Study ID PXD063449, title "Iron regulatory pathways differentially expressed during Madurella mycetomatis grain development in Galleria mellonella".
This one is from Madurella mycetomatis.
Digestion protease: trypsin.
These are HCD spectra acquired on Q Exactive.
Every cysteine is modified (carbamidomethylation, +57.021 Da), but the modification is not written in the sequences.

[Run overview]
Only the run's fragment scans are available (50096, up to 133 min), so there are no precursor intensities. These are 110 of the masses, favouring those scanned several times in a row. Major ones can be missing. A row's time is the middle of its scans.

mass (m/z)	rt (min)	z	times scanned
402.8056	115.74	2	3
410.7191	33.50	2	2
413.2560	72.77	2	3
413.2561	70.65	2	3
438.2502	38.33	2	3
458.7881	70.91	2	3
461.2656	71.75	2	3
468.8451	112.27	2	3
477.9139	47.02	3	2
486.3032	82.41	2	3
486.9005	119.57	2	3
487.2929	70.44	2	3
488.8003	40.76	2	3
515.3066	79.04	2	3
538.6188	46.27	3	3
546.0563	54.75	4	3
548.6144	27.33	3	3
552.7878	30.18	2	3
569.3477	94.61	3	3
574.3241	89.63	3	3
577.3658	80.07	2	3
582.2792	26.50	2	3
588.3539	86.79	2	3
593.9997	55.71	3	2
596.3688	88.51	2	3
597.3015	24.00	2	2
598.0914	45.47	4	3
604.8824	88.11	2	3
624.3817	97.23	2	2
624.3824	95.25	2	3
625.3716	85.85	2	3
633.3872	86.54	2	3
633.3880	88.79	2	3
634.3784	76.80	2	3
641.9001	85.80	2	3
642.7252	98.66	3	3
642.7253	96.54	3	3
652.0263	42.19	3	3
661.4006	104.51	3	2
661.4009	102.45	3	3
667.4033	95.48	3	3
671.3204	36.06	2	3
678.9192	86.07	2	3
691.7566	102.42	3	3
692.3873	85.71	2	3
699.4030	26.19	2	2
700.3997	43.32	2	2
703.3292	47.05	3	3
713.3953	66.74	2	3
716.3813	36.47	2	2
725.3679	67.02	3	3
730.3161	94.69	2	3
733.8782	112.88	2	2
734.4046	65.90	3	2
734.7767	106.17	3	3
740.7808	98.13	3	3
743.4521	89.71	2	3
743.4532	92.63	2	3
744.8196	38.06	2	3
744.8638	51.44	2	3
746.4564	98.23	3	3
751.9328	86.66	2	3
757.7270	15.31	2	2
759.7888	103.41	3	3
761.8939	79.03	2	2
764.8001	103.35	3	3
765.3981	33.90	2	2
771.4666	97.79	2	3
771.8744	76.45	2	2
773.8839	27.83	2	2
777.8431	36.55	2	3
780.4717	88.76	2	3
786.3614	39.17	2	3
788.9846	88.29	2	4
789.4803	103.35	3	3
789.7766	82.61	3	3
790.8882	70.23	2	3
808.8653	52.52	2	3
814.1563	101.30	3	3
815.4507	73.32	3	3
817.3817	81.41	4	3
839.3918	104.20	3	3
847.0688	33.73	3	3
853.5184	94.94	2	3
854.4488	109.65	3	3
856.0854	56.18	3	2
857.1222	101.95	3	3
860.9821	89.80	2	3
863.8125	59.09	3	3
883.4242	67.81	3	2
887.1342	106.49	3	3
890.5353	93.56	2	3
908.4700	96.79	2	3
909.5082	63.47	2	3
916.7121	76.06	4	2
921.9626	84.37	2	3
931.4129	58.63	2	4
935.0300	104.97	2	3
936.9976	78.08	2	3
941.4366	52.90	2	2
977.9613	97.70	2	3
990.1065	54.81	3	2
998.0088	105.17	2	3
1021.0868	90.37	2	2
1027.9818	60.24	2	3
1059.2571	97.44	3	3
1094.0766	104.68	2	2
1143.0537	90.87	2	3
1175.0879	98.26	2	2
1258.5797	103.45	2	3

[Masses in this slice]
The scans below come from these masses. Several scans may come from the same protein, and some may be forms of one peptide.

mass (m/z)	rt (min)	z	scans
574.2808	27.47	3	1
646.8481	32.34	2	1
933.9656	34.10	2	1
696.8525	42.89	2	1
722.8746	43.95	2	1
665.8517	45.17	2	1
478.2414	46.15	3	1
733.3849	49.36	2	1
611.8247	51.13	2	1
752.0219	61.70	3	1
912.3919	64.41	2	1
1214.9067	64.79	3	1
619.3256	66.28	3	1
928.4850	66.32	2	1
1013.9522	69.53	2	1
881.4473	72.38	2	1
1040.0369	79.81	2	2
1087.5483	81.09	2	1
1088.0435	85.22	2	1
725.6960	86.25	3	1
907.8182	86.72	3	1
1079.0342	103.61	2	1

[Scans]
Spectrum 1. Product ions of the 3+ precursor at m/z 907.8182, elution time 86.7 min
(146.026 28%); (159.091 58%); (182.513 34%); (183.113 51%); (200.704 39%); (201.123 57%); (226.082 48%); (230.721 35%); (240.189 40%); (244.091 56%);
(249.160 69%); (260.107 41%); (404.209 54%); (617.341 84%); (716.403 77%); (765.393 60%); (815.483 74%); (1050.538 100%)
Marked peaks:
617.341  y5
716.403  y6 +V
815.483  y7 +V
765.393  b7
1050.538  b10 +DLG
183.113  int(LS-H2O)
201.123  int(LS)
226.082  int(NE-H2O)
244.091  int(NE)
159.091  imm. W
Candidate: WGLSHAIDLGILNEGETVVVVQGWK at M+1 0.60
From: Pyruvate kinase (G0Z839), if the peptide is right

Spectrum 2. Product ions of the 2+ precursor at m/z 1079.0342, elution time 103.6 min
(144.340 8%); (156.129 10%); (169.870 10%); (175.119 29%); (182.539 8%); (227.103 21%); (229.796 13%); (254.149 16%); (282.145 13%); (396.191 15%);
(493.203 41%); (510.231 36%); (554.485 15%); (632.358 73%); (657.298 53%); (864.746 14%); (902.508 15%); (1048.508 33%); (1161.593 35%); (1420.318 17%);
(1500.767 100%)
Marked peaks:
175.119  y1 +R
632.358  y6
1048.508  y10
1161.593  y11 +L
1500.767  y14 +PEI
282.145  b3 +[-17.0265]-QGL
396.191  b4 +N
510.231  b5 +N
657.298  b6 +F
493.203  b5-NH3
254.149  a3
227.103  int(PE)
Candidate: [-17.0265]-QGLNNFPEILAETDGVMVAR 0.90
From: Pyruvate kinase (G0Z839)

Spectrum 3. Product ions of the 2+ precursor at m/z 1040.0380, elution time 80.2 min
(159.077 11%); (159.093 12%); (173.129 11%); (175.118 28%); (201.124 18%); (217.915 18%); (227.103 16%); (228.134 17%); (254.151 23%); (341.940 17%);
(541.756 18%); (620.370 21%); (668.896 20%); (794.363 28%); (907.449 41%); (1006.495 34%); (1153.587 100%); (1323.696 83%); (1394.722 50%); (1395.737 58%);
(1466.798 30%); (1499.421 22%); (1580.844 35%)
Marked peaks:
175.118  y1 +R
794.363  y8
907.449  y9 +L
1153.587  y11 +FV
1323.696  y13 +GI
1394.722  y14 +A
159.077  b2 +AS
254.151  b3-H2O
173.129  int(SL-CO)
201.124  int(SL)
228.134  int(LN)
1395.737  y14 isotope
Candidate: ASLDLNAAGIFVLSTSGESAR 0.90
From: Pyruvate kinase (G0Z839)

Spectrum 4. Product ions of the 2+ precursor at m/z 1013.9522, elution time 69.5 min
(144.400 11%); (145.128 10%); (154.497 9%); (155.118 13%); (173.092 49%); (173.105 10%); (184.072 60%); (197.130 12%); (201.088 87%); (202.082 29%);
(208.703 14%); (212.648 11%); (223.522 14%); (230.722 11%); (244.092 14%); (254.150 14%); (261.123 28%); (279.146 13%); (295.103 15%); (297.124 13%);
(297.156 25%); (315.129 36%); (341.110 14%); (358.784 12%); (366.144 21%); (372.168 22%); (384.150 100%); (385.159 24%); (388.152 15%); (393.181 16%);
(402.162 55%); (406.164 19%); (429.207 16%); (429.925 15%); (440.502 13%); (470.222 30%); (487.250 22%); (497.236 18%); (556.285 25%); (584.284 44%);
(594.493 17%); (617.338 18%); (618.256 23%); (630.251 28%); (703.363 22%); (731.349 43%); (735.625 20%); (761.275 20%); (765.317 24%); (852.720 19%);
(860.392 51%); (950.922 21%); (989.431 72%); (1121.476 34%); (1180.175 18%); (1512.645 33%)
Marked peaks:
393.181  y3 +CTL
1512.645  y12
201.088  b2 +AE
315.129  b3 +N
402.162  b4 +S
297.124  b3-H2O
384.150  b4-H2O
497.236  b5-H2O
173.092  a2
372.168  int(SHF)
584.284  int(PYVSH)
731.349  int(PYVSHF)
Candidate: AENSIPYVSHFEEMCTL 0.75
From: Pyruvate kinase (G0Z839), if the peptide is right

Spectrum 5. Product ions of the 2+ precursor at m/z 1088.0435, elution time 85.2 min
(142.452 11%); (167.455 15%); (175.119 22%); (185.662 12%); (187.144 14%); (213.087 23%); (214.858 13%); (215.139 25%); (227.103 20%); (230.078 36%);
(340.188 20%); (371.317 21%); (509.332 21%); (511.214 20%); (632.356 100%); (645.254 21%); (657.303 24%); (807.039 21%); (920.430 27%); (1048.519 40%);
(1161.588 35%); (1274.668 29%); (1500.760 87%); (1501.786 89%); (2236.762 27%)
Against scan 2, this peptide measures about 18.02 Da heavier. Recurring here: scan 2's y1, y6, y10, y11 and y14.
Marked peaks:
175.119  y1 +R
632.356  y6
1048.519  y10
1161.588  y11 +L
1274.668  y12 +I
1500.760  y14 +PE
511.214  b5-NH3
657.303  b6-H2O
227.103  int(PE)
230.078  int(N[+0.9840]N)
340.188  int(PEI)
Candidate: QGLN[+0.9840]NFPEILAETDGVMVAR 0.50; else QGLNN[+0.9840]FPEILAETDGVMVAR 0.35
From: Pyruvate kinase (G0Z839)

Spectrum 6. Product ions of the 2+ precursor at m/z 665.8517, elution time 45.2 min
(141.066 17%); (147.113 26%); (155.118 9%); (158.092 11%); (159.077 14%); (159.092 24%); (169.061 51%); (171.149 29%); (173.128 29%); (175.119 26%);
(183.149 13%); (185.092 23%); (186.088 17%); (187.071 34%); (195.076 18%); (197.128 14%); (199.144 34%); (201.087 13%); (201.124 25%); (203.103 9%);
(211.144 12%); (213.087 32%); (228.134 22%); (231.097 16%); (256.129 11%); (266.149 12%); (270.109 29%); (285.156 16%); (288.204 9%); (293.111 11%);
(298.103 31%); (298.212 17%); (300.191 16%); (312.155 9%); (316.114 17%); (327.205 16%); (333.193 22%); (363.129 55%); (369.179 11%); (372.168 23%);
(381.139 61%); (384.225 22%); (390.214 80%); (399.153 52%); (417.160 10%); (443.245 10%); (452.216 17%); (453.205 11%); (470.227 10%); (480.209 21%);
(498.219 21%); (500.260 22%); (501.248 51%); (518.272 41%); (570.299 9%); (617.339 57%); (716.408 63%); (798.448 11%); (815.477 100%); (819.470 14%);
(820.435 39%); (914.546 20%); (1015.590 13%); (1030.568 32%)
Marked peaks:
147.113  y1 +K
333.193  y2 +W
390.214  y3 +G
518.272  y4 +Q
617.339  y5 +V
716.408  y6 +V
815.477  y7 +V
914.546  y8 +V
1015.590  y9 +T
187.071  b2 +EG
316.114  b3 +E
417.160  b4 +T
500.260  y4-H2O
501.248  y4-NH3
798.448  y7-NH3
169.061  b2-H2O
298.103  b3-H2O
399.153  b4-H2O
498.219  b5-H2O
159.077  a2
158.092  int(QG-CO)
171.149  int(VV-CO)
173.128  int(TV-CO)
186.088  int(QG)
199.144  int(VV)
201.124  int(TV)
203.103  int(ET-CO)
213.087  int(ET-H2O)
228.134  int(VQ)
231.097  int(ET)
285.156  int(VQG)
298.212  int(VVV)
300.191  int(TVV)
327.205  int(VVQ)
372.168  int(QGW)
384.225  int(VVQG)
159.092  imm. W
Candidate: EGETVVVVQGWK 0.99
From: Pyruvate kinase (G0Z839)

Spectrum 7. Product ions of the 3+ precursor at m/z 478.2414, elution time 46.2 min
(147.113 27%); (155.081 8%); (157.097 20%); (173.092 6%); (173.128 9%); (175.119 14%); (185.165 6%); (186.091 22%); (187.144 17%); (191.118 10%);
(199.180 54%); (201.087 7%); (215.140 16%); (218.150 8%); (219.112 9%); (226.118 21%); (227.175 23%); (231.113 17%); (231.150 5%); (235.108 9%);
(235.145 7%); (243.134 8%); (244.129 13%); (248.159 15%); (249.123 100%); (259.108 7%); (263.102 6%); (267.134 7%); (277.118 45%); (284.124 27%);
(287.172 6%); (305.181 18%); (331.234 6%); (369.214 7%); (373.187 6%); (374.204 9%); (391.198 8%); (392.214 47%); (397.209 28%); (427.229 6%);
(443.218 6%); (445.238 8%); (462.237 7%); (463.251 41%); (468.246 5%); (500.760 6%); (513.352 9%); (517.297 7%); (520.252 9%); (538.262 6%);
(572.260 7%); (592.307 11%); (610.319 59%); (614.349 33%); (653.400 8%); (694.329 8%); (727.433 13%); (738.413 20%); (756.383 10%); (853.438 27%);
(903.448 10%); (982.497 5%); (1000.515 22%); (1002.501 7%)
Marked peaks: none
Candidate: none found

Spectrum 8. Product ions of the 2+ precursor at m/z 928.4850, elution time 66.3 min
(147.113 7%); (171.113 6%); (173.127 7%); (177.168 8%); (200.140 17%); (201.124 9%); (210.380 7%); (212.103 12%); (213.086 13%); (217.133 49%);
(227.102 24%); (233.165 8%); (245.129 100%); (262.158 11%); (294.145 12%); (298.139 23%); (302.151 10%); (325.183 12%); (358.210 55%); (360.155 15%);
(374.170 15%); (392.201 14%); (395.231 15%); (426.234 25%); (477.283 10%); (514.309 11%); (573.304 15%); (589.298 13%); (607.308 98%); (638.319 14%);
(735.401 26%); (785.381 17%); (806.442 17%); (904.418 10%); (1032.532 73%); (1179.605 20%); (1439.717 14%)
Marked peaks:
147.113  y1 +K
395.231  y3 +FT
607.308  y5 +PD
735.401  y6 +K
806.442  y7 +A
1032.532  y9 +PE
1179.605  y10 +F
589.298  y5-H2O
302.151  b3-H2O
298.139  int(PEA)
358.210  int(PFL)
360.155  int(PDF)
374.170  int(FPE)
426.234  int(PEAK)
Candidate: GVYPFLFPEAKPDFTK 0.90
From: Pyruvate kinase (G0Z839)

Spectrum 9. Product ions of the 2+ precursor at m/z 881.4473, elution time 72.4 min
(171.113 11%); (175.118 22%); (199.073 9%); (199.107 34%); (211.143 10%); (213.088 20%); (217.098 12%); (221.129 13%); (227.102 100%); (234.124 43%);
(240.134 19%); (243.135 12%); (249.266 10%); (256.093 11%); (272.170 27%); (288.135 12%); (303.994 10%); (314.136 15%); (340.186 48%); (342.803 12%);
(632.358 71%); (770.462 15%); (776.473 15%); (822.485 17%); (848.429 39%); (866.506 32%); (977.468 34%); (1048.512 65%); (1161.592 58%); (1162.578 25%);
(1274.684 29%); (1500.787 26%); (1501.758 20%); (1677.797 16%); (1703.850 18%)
Relative to scan 2, this peptide measures about 395.17 Da lighter. Recurring here: scan 2's y1, y6, y10, y11 and y14.
Marked peaks:
175.118  y1 +R
632.358  y6
848.429  y8 +TD
977.468  y9 +E
1048.512  y10 +A
1161.592  y11 +L
1274.684  y12 +I
1500.787  y14 +PE
234.124  a2
171.113  int(VA)
199.107  int(PE-CO)
227.102  int(PE)
243.135  int(EI)
340.186  int(PEI)
Candidate: NFPEILAETDGVMVAR 0.99
From: Pyruvate kinase (G0Z839)

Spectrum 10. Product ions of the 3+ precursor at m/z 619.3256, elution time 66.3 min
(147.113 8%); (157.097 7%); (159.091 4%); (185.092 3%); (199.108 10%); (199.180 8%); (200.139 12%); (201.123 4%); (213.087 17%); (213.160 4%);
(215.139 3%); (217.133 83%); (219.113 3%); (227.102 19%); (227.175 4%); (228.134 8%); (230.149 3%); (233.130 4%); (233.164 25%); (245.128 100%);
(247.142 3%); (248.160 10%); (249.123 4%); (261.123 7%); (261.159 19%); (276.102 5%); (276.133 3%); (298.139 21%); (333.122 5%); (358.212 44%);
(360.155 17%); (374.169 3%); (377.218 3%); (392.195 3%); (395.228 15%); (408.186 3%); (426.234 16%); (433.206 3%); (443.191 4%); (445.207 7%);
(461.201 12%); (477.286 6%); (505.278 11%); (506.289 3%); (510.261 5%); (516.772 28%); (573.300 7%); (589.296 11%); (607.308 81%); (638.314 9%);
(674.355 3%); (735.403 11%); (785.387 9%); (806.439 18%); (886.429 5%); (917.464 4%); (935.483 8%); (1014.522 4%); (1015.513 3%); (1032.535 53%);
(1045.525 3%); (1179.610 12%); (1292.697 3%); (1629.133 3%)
The same neutral mass as scan 8, at another charge and at about the same time. The peaks in common include scan 8's y1, y3, y5, y6, y7, y9 and y10.
Marked peaks:
147.113  y1 +K
248.160  y2 +T
395.228  y3 +F
510.261  y4 +D
607.308  y5 +P
735.403  y6 +K
806.439  y7 +A
935.483  y8 +E
1032.535  y9 +P
516.772  y9++
1179.610  y10 +F
1292.697  y11 +L
157.097  b2 +GV
230.149  y2-H2O
377.218  y3-H2O
589.296  y5-H2O
917.464  y8-H2O
1014.522  y9-H2O
1015.513  y9-NH3
298.139  int(PEA)
358.212  int(PFL)
360.155  int(PDF)
374.169  int(FPE)
426.234  int(PEAK)
445.207  int(FPEA)
461.201  int(PDFT)
505.278  int(PFLF)
638.314  int(PEAKPD)
Candidate: GVYPFLFPEAKPDFTK 0.99
From: Pyruvate kinase (G0Z839)

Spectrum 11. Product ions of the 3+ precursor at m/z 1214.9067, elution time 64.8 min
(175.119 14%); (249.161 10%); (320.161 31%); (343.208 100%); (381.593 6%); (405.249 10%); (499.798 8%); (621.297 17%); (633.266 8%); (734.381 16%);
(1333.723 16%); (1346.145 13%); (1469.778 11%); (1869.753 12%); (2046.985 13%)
Marked peaks:
175.119  y1 +R
343.208  y3 +PA
621.297  y5 +YD
734.381  y6 +I
1469.778  y13
1346.145  y25++
320.161  b3 +VGY
Candidate: VGYIGGDTADPSYQAVCSGNTGHAEATLLIYDPAR at M+3 0.60
From: peptide-methionine (S)-S-oxide reductase (MMYC01_203381, A0A175WBQ7), if the peptide is right

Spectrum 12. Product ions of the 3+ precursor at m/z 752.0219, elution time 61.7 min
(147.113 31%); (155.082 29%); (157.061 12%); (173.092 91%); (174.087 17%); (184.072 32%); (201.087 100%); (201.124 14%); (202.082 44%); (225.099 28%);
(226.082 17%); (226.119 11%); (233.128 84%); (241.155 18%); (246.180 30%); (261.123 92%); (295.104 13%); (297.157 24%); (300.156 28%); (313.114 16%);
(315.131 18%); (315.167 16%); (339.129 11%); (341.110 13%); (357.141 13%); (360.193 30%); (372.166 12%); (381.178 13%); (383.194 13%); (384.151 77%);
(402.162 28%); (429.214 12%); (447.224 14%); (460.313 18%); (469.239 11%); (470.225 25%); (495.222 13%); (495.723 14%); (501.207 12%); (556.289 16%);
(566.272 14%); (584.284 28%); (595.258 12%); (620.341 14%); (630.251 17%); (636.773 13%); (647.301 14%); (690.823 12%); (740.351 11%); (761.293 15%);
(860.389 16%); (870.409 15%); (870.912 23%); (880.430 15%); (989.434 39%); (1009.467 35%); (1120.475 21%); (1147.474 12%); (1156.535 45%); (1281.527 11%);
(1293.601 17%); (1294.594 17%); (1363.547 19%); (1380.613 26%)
Marked peaks:
147.113  y1 +K
246.180  y2 +V
460.313  y4 +TL
620.341  y5 +C
880.430  y7 +EM
1009.467  y8 +E
1156.535  y9 +F
1293.601  y10 +H
647.301  y10++
1380.613  y11 +S
690.823  y11++
740.351  y12++ +V
870.409  y14++ +PY
201.087  b2 +AE
315.131  b3 +N
402.162  b4 +S
384.151  b4-H2O
173.092  a2
297.157  int(NSI-H2O)
315.167  int(NSI)
360.193  int(PYV)
372.166  int(SHF)
447.224  int(PYVS)
501.207  int(SHFE)
584.284  int(PYVSH)
870.912  y14++ isotope
1294.594  y10 isotope
Candidate: AENSIPYVSHFEEMCTLVK 0.99
From: Pyruvate kinase (G0Z839)

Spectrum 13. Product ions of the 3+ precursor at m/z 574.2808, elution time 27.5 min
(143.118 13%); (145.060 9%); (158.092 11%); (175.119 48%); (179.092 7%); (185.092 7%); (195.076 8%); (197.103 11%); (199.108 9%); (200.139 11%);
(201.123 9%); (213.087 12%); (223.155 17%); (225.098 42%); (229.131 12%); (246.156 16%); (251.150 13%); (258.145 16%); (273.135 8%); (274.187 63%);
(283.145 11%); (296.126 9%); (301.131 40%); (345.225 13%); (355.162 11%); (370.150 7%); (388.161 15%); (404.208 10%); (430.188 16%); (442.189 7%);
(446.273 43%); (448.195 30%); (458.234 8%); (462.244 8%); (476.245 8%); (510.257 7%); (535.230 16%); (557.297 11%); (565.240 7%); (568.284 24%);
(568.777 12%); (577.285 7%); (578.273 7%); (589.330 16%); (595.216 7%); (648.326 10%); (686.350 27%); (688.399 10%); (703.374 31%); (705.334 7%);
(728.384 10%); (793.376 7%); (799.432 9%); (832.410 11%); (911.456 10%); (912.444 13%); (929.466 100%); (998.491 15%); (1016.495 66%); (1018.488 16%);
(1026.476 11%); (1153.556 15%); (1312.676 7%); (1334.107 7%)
Marked peaks:
175.119  y1 +R
246.156  y2 +A
345.225  y3 +V
446.273  y4 +T
703.374  y6 +QE
832.410  y7 +E
929.466  y8 +P
1016.495  y9 +S
1153.556  y10 +H
577.285  y10++
145.060  b2 +SG
258.145  b3 +I
568.284  b5 +FY
705.334  b6 +H
158.092  y1-NH3
229.131  y2-NH3
557.297  y5-H2O
686.350  y6-NH3
911.456  y8-H2O
912.444  y8-NH3
998.491  y9-H2O
568.777  y10-NH3++
185.092  int(SP)
197.103  int(HS-CO)
201.123  int(TV)
225.098  int(HS)
273.135  int(YH-CO)
301.131  int(YH)
355.162  int(PEQ)
370.150  int(YHS-H2O)
388.161  int(YHS)
448.195  int(FYH)
535.230  int(FYHS)
Candidate: SGIFYHSPEQETVAR 0.99
From: peptide-methionine (S)-S-oxide reductase (MMYC01_203381, A0A175WBQ7)

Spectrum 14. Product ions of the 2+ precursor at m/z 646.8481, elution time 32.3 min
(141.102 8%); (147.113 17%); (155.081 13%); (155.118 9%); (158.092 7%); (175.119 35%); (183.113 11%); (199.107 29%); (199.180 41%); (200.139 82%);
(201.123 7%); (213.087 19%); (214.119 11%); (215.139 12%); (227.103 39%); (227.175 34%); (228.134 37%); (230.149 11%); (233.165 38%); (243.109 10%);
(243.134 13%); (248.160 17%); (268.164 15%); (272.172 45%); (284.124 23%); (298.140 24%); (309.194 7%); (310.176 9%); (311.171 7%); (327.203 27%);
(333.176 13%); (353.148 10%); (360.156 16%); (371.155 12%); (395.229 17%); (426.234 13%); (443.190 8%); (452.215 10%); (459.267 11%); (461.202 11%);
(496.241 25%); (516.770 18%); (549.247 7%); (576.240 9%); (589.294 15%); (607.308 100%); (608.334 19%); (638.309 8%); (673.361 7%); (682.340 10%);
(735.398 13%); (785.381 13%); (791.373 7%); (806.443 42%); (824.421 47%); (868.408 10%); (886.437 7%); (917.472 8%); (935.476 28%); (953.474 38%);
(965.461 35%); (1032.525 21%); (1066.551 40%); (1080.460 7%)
Relative to scan 10, the neutral mass is about 563.27 Da lighter. The peaks in common include that scan's y2, y3, y5, y6, y7, y8, y9 and y9++.
Marked peaks:
147.113  y1 +K
248.160  y2 +T
395.229  y3 +F
607.308  y5 +PD
735.398  y6 +K
806.443  y7 +A
935.476  y8 +E
1032.525  y9 +P
516.770  y9++
230.149  y2-H2O
589.294  y5-H2O
917.472  y8-H2O
233.165  a2
298.140  int(PEA)
360.156  int(PDF)
426.234  int(PEAK)
461.202  int(PDFT)
638.309  int(PEAKPD)
Candidate: LFPEAKPDFTK 0.99
From: Pyruvate kinase (G0Z839)

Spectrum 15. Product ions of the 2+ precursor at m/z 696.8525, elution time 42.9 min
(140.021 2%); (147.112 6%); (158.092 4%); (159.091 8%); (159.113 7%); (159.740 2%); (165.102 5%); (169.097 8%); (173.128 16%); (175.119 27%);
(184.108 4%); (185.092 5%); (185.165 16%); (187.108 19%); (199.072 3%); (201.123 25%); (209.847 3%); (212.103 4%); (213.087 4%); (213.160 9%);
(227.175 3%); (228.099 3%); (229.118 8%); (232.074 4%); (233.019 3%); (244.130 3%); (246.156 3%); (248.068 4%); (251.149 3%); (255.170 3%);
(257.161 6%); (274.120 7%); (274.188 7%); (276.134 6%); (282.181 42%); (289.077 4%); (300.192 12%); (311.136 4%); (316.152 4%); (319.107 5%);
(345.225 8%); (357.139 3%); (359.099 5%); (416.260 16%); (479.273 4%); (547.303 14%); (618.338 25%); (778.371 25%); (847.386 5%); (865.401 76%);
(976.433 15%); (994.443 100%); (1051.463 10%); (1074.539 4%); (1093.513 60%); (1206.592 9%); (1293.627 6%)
Marked peaks:
175.119  y1 +R
274.188  y2 +V
345.225  y3 +A
416.260  y4 +A
547.303  y5 +M
618.338  y6 +A
778.371  y7 +C
865.401  y8 +S
994.443  y9 +E
1093.513  y10 +V
1206.592  y11 +I
1293.627  y12 +S
187.108  b2 +VS
300.192  b3 +I
158.092  y1-NH3
257.161  y2-NH3
847.386  y8-H2O
976.433  y9-H2O
169.097  b2-H2O
282.181  b3-H2O
159.113  a2
173.128  int(SI-CO)
185.165  int(IV-CO)
201.123  int(SI)
213.160  int(IV)
229.118  int(VE)
232.074  int(CA)
248.068  int(SC)
274.120  int(AMA)
316.152  int(VES)
319.107  int(SCA)
Candidate: VSIVESCAMAAVR 0.99
From: Pyruvate kinase (G0Z839)

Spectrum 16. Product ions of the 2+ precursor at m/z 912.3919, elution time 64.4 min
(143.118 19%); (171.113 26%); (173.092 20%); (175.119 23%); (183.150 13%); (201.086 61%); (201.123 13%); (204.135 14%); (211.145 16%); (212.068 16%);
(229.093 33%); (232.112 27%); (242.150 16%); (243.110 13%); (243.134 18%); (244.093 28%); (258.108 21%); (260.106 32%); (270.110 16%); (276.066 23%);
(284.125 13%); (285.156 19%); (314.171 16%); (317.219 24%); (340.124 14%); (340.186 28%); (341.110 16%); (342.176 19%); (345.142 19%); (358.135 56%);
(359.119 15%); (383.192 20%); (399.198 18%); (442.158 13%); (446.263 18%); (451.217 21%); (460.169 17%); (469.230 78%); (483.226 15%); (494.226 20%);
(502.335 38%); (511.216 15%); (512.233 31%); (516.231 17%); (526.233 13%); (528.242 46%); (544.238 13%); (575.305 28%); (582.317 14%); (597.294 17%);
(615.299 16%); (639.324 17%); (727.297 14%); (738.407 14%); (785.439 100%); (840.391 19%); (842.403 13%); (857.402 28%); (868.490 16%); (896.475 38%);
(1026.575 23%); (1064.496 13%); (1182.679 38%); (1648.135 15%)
Marked peaks:
201.086  b2 +AE
314.171  b3 +I
516.231  b5 +SD
615.299  b6 +V
857.402  b9 +GNA
383.192  b4-H2O
597.294  b6-H2O
173.092  a2
Candidate: AEISDVGNAVTDGADCVM 0.70
From: Pyruvate kinase (G0Z839), if the peptide is right

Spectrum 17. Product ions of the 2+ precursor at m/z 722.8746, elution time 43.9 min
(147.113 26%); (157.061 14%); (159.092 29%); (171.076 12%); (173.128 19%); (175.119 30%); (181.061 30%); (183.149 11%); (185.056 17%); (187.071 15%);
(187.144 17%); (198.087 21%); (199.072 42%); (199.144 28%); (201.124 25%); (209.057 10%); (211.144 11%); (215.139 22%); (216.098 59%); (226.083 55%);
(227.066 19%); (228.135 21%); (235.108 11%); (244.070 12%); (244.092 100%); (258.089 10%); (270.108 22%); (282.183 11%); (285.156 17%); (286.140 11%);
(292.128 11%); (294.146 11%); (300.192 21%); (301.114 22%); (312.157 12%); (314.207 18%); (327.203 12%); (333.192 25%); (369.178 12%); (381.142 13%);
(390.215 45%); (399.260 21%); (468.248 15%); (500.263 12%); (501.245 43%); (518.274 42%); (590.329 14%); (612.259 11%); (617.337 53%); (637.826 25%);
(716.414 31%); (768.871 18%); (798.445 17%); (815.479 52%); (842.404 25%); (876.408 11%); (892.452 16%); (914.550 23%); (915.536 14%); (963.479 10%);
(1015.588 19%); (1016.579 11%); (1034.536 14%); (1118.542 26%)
Compared with scan 6, this peptide measures about 114.05 Da heavier. The peaks in common include that scan's y2, y3, y4, y5, y6, y7, y8 and y9. Shifted by that mass: scan 6's b2 to 301.114 (b3 here).
Marked peaks:
147.113  y1 +K
333.192  y2 +W
390.215  y3 +G
518.274  y4 +Q
617.337  y5 +V
716.414  y6 +V
815.479  y7 +V
914.550  y8 +V
1015.588  y9 +T
244.092  b2 +NE
301.114  b3 +G
500.263  y4-H2O
501.245  y4-NH3
798.445  y7-NH3
226.083  b2-H2O
227.066  b2-NH3
612.259  b6-H2O
216.098  a2
173.128  int(TV-CO)
187.071  int(EG)
199.144  int(VV)
201.124  int(TV)
228.135  int(VQ)
282.183  int(TVV-H2O)
285.156  int(VQG)
300.192  int(TVV)
327.203  int(VVQ)
399.260  int(TVVV)
159.092  imm. W
Candidate: NEGETVVVVQGWK 0.99
From: Pyruvate kinase (G0Z839)

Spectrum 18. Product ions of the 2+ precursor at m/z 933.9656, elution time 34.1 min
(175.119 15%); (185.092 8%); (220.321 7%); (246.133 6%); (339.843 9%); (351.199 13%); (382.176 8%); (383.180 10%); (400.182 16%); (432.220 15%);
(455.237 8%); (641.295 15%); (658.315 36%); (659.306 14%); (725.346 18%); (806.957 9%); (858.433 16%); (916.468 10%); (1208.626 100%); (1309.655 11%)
Marked peaks:
175.119  y1 +R
432.220  y4 +GAE
658.315  y6 +PE
858.433  y8 +SI
1208.626  y12
185.092  b2 +SP
400.182  b5 +SGA
659.306  b8 +SAT
382.176  b5-H2O
641.295  b8-H2O
Candidate: SPSGASATPGPVSIPEGAER 0.90
From: peptide-methionine (S)-S-oxide reductase (MMYC01_203381, A0A175WBQ7)

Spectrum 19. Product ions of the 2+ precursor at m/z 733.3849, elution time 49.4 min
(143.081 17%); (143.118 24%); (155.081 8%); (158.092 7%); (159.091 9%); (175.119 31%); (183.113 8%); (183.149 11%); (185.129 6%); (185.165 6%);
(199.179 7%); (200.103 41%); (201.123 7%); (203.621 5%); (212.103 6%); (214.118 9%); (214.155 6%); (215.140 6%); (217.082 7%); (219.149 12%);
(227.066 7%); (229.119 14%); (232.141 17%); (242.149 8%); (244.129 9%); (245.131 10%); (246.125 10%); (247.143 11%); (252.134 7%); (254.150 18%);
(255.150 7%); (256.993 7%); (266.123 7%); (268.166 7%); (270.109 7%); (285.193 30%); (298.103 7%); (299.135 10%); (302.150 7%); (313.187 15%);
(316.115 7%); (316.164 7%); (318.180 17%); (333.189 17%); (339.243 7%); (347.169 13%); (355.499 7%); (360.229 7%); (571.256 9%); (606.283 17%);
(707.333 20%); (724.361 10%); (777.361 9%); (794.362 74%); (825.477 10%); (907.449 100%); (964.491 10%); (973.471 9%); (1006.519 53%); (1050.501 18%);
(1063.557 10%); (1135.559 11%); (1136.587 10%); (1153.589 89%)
Compared with scan 3, this peptide measures about 613.31 Da lighter. Recurring here: that scan's y1, y8, y9 and y11.
Marked peaks:
175.119  y1 +R
333.189  y3 +SA
606.283  y6 +SGE
707.333  y7 +T
794.362  y8 +S
907.449  y9 +L
1006.519  y10 +V
1153.589  y11 +F
143.081  b2 +AA
200.103  b3 +G
313.187  b4 +I
158.092  y1-NH3
316.164  y3-NH3
285.193  a4
183.113  int(LS-H2O)
201.123  int(LS)
217.082  int(ES)
219.149  int(FV-CO)
242.149  int(AGI)
247.143  int(FV)
318.180  int(GIF)
360.229  int(IFV)
Candidate: AAGIFVLSTSGESAR 0.99
From: Pyruvate kinase (G0Z839)

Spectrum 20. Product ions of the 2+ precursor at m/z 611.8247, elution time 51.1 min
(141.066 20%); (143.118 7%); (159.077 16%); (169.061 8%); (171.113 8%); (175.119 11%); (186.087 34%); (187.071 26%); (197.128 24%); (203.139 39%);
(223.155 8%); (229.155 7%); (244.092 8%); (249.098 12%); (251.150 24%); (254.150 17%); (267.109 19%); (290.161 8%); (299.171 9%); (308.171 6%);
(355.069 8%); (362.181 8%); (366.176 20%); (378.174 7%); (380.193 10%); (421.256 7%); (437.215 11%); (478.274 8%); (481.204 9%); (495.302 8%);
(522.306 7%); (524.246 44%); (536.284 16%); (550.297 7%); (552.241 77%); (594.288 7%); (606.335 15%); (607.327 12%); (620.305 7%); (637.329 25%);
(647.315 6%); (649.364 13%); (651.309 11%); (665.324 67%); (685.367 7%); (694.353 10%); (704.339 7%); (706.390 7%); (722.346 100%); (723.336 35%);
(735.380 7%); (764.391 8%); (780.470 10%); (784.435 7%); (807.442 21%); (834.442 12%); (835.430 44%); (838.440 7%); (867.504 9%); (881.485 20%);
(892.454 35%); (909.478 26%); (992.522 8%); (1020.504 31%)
Marked peaks:
203.139  y2 +LA
187.071  b2 +AD
552.241  b5 +VEH
665.324  b6 +L
722.346  b7 +G
835.430  b8 +I
892.454  b9 +G
1020.504  b10 +Q
169.061  b2-H2O
647.315  b6-H2O
704.339  b7-H2O
159.077  a2
524.246  a5
637.329  a6
694.353  a7
143.118  int(LG-CO)
171.113  int(LG)
186.087  int(GQ)
223.155  int(HL-CO)
249.098  int(EH-H2O)
251.150  int(HL)
267.109  int(EH)
299.171  int(IGQ)
308.171  int(HLG)
362.181  int(EHL-H2O)
366.176  int(VEH)
380.193  int(EHL)
421.256  int(HLGI)
437.215  int(EHLG)
481.204  int(DVEH)
Candidate: ADVEHLGIGQLA 0.99
From: Pyruvate kinase (G0Z839)

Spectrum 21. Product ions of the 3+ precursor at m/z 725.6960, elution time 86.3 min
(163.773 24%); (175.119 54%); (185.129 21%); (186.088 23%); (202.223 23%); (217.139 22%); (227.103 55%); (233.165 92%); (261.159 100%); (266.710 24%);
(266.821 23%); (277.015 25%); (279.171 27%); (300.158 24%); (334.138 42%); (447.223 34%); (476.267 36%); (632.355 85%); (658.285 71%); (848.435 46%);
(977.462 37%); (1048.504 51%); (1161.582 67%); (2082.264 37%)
Marked peaks:
175.119  y1 +R
476.267  y4 +MVA
632.355  y6 +GV
848.435  y8 +TD
977.462  y9 +E
1048.504  y10 +A
1161.582  y11 +L
186.088  b2 +QG
658.285  b6-NH3
185.129  int(LA)
227.103  int(PE)
Candidate: QGLN[+0.9840]NFPEILAETDGVMVAR 0.45; else QGLNN[+0.9840]FPEILAETDGVMVAR 0.40
From: Pyruvate kinase (G0Z839)

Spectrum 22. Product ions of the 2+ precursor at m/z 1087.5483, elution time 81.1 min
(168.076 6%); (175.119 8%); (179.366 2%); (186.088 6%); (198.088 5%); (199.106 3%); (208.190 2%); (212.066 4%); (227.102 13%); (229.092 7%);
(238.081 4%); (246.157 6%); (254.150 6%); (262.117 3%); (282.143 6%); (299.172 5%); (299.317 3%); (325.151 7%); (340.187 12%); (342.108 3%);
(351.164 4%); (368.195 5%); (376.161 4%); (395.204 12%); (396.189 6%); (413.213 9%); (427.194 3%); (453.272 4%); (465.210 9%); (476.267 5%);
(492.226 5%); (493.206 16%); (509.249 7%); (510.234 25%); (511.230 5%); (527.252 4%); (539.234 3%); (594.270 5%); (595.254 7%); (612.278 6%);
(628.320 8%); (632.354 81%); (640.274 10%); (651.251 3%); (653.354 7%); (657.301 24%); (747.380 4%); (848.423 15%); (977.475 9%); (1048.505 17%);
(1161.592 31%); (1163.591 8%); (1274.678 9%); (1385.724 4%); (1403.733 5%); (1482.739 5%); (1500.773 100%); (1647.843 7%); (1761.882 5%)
Compared with scan 2, the neutral mass is about 17.03 Da heavier. Shared peaks include scan 2's y1, y6, y10, y11 and y14. Moved by the same mass: scan 2's b3 to 299.172, b4 to 413.213, b5 to 527.252.
Marked peaks:
175.119  y1 +R
246.157  y2 +A
476.267  y4 +MV
632.354  y6 +GV
747.380  y7 +D
848.423  y8 +T
977.475  y9 +E
1048.505  y10 +A
1161.592  y11 +L
1274.678  y12 +I
1403.733  y13 +E
1500.773  y14 +P
1647.843  y15 +F
1761.882  y16 +N
186.088  b2 +QG
299.172  b3 +L
413.213  b4 +N
527.252  b5 +N
1385.724  y13-H2O
168.076  b2-H2O
282.143  b3-NH3
395.204  b4-H2O
396.189  b4-NH3
509.249  b5-H2O
510.234  b5-NH3
657.301  b6-NH3
199.106  int(PE-CO)
227.102  int(PE)
229.092  int(NN)
262.117  int(NF)
340.187  int(PEI)
376.161  int(NNF)
453.272  int(PEIL)
653.354  int(PEILAE)
Candidate: QGLNNFPEILAETDGVMVAR 0.99
From: Pyruvate kinase (G0Z839)

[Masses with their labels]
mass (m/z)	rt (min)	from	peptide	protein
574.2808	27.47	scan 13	SGIFYHSPEQETVAR	peptide-methionine (S)-S-oxide reductase (A0A175WBQ7)
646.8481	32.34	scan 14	LFPEAKPDFTK	Pyruvate kinase (G0Z839)
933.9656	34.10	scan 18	SPSGASATPGPVSIPEGAER	peptide-methionine (S)-S-oxide reductase (A0A175WBQ7)
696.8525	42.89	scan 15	VSIVESCAMAAVR	Pyruvate kinase (G0Z839)
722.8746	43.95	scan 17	NEGETVVVVQGWK	Pyruvate kinase (G0Z839)
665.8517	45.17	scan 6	EGETVVVVQGWK	Pyruvate kinase (G0Z839)
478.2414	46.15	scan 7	not assigned	-
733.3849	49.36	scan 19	AAGIFVLSTSGESAR	Pyruvate kinase (G0Z839)
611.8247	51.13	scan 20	ADVEHLGIGQLA	Pyruvate kinase (G0Z839)
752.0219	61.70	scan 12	AENSIPYVSHFEEMCTLVK	Pyruvate kinase (G0Z839)
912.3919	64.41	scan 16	AEISDVGNAVTDGADCVM (uncertain)	Pyruvate kinase (G0Z839), if the peptide is right
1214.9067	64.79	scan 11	VGYIGGDTADPSYQAVCSGNTGHAEATLLIYDPAR at M+3 (uncertain)	peptide-methionine (S)-S-oxide reductase (A0A175WBQ7), if the peptide is right
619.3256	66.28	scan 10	GVYPFLFPEAKPDFTK	Pyruvate kinase (G0Z839)
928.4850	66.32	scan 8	GVYPFLFPEAKPDFTK	Pyruvate kinase (G0Z839)
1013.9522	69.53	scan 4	AENSIPYVSHFEEMCTL (uncertain)	Pyruvate kinase (G0Z839), if the peptide is right
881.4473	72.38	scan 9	NFPEILAETDGVMVAR	Pyruvate kinase (G0Z839)
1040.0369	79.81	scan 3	ASLDLNAAGIFVLSTSGESAR	Pyruvate kinase (G0Z839)
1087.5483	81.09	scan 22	QGLNNFPEILAETDGVMVAR	Pyruvate kinase (G0Z839)
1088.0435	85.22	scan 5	QGLN[+0.9840]NFPEILAETDGVMVAR (uncertain)	Pyruvate kinase (G0Z839)
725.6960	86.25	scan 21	QGLN[+0.9840]NFPEILAETDGVMVAR (uncertain)	Pyruvate kinase (G0Z839)
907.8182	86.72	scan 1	WGLSHAIDLGILNEGETVVVVQGWK at M+1 (uncertain)	Pyruvate kinase (G0Z839), if the peptide is right
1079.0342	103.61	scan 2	[-17.0265]-QGLNNFPEILAETDGVMVAR	Pyruvate kinase (G0Z839)

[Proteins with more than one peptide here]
- Scans 2, 3, 5, 6, 8, 9, 10, 12, 14, 15, 17, 19, 20, 21 and 22: 11 peptides of Pyruvate kinase (G0Z839). These scans cover residues 9-28, 119-137, 140-173, 202-217, 242-254 and 268-279 of its 279 residues. Scans 1, 4 and 16 may belong here too.
- Scans 13 and 18: 2 peptides of peptide-methionine (S)-S-oxide reductase (MMYC01_203381, A0A175WBQ7). These scans cover residues 4-23 and 118-132 of its 189 residues. Scan 11 may belong here too.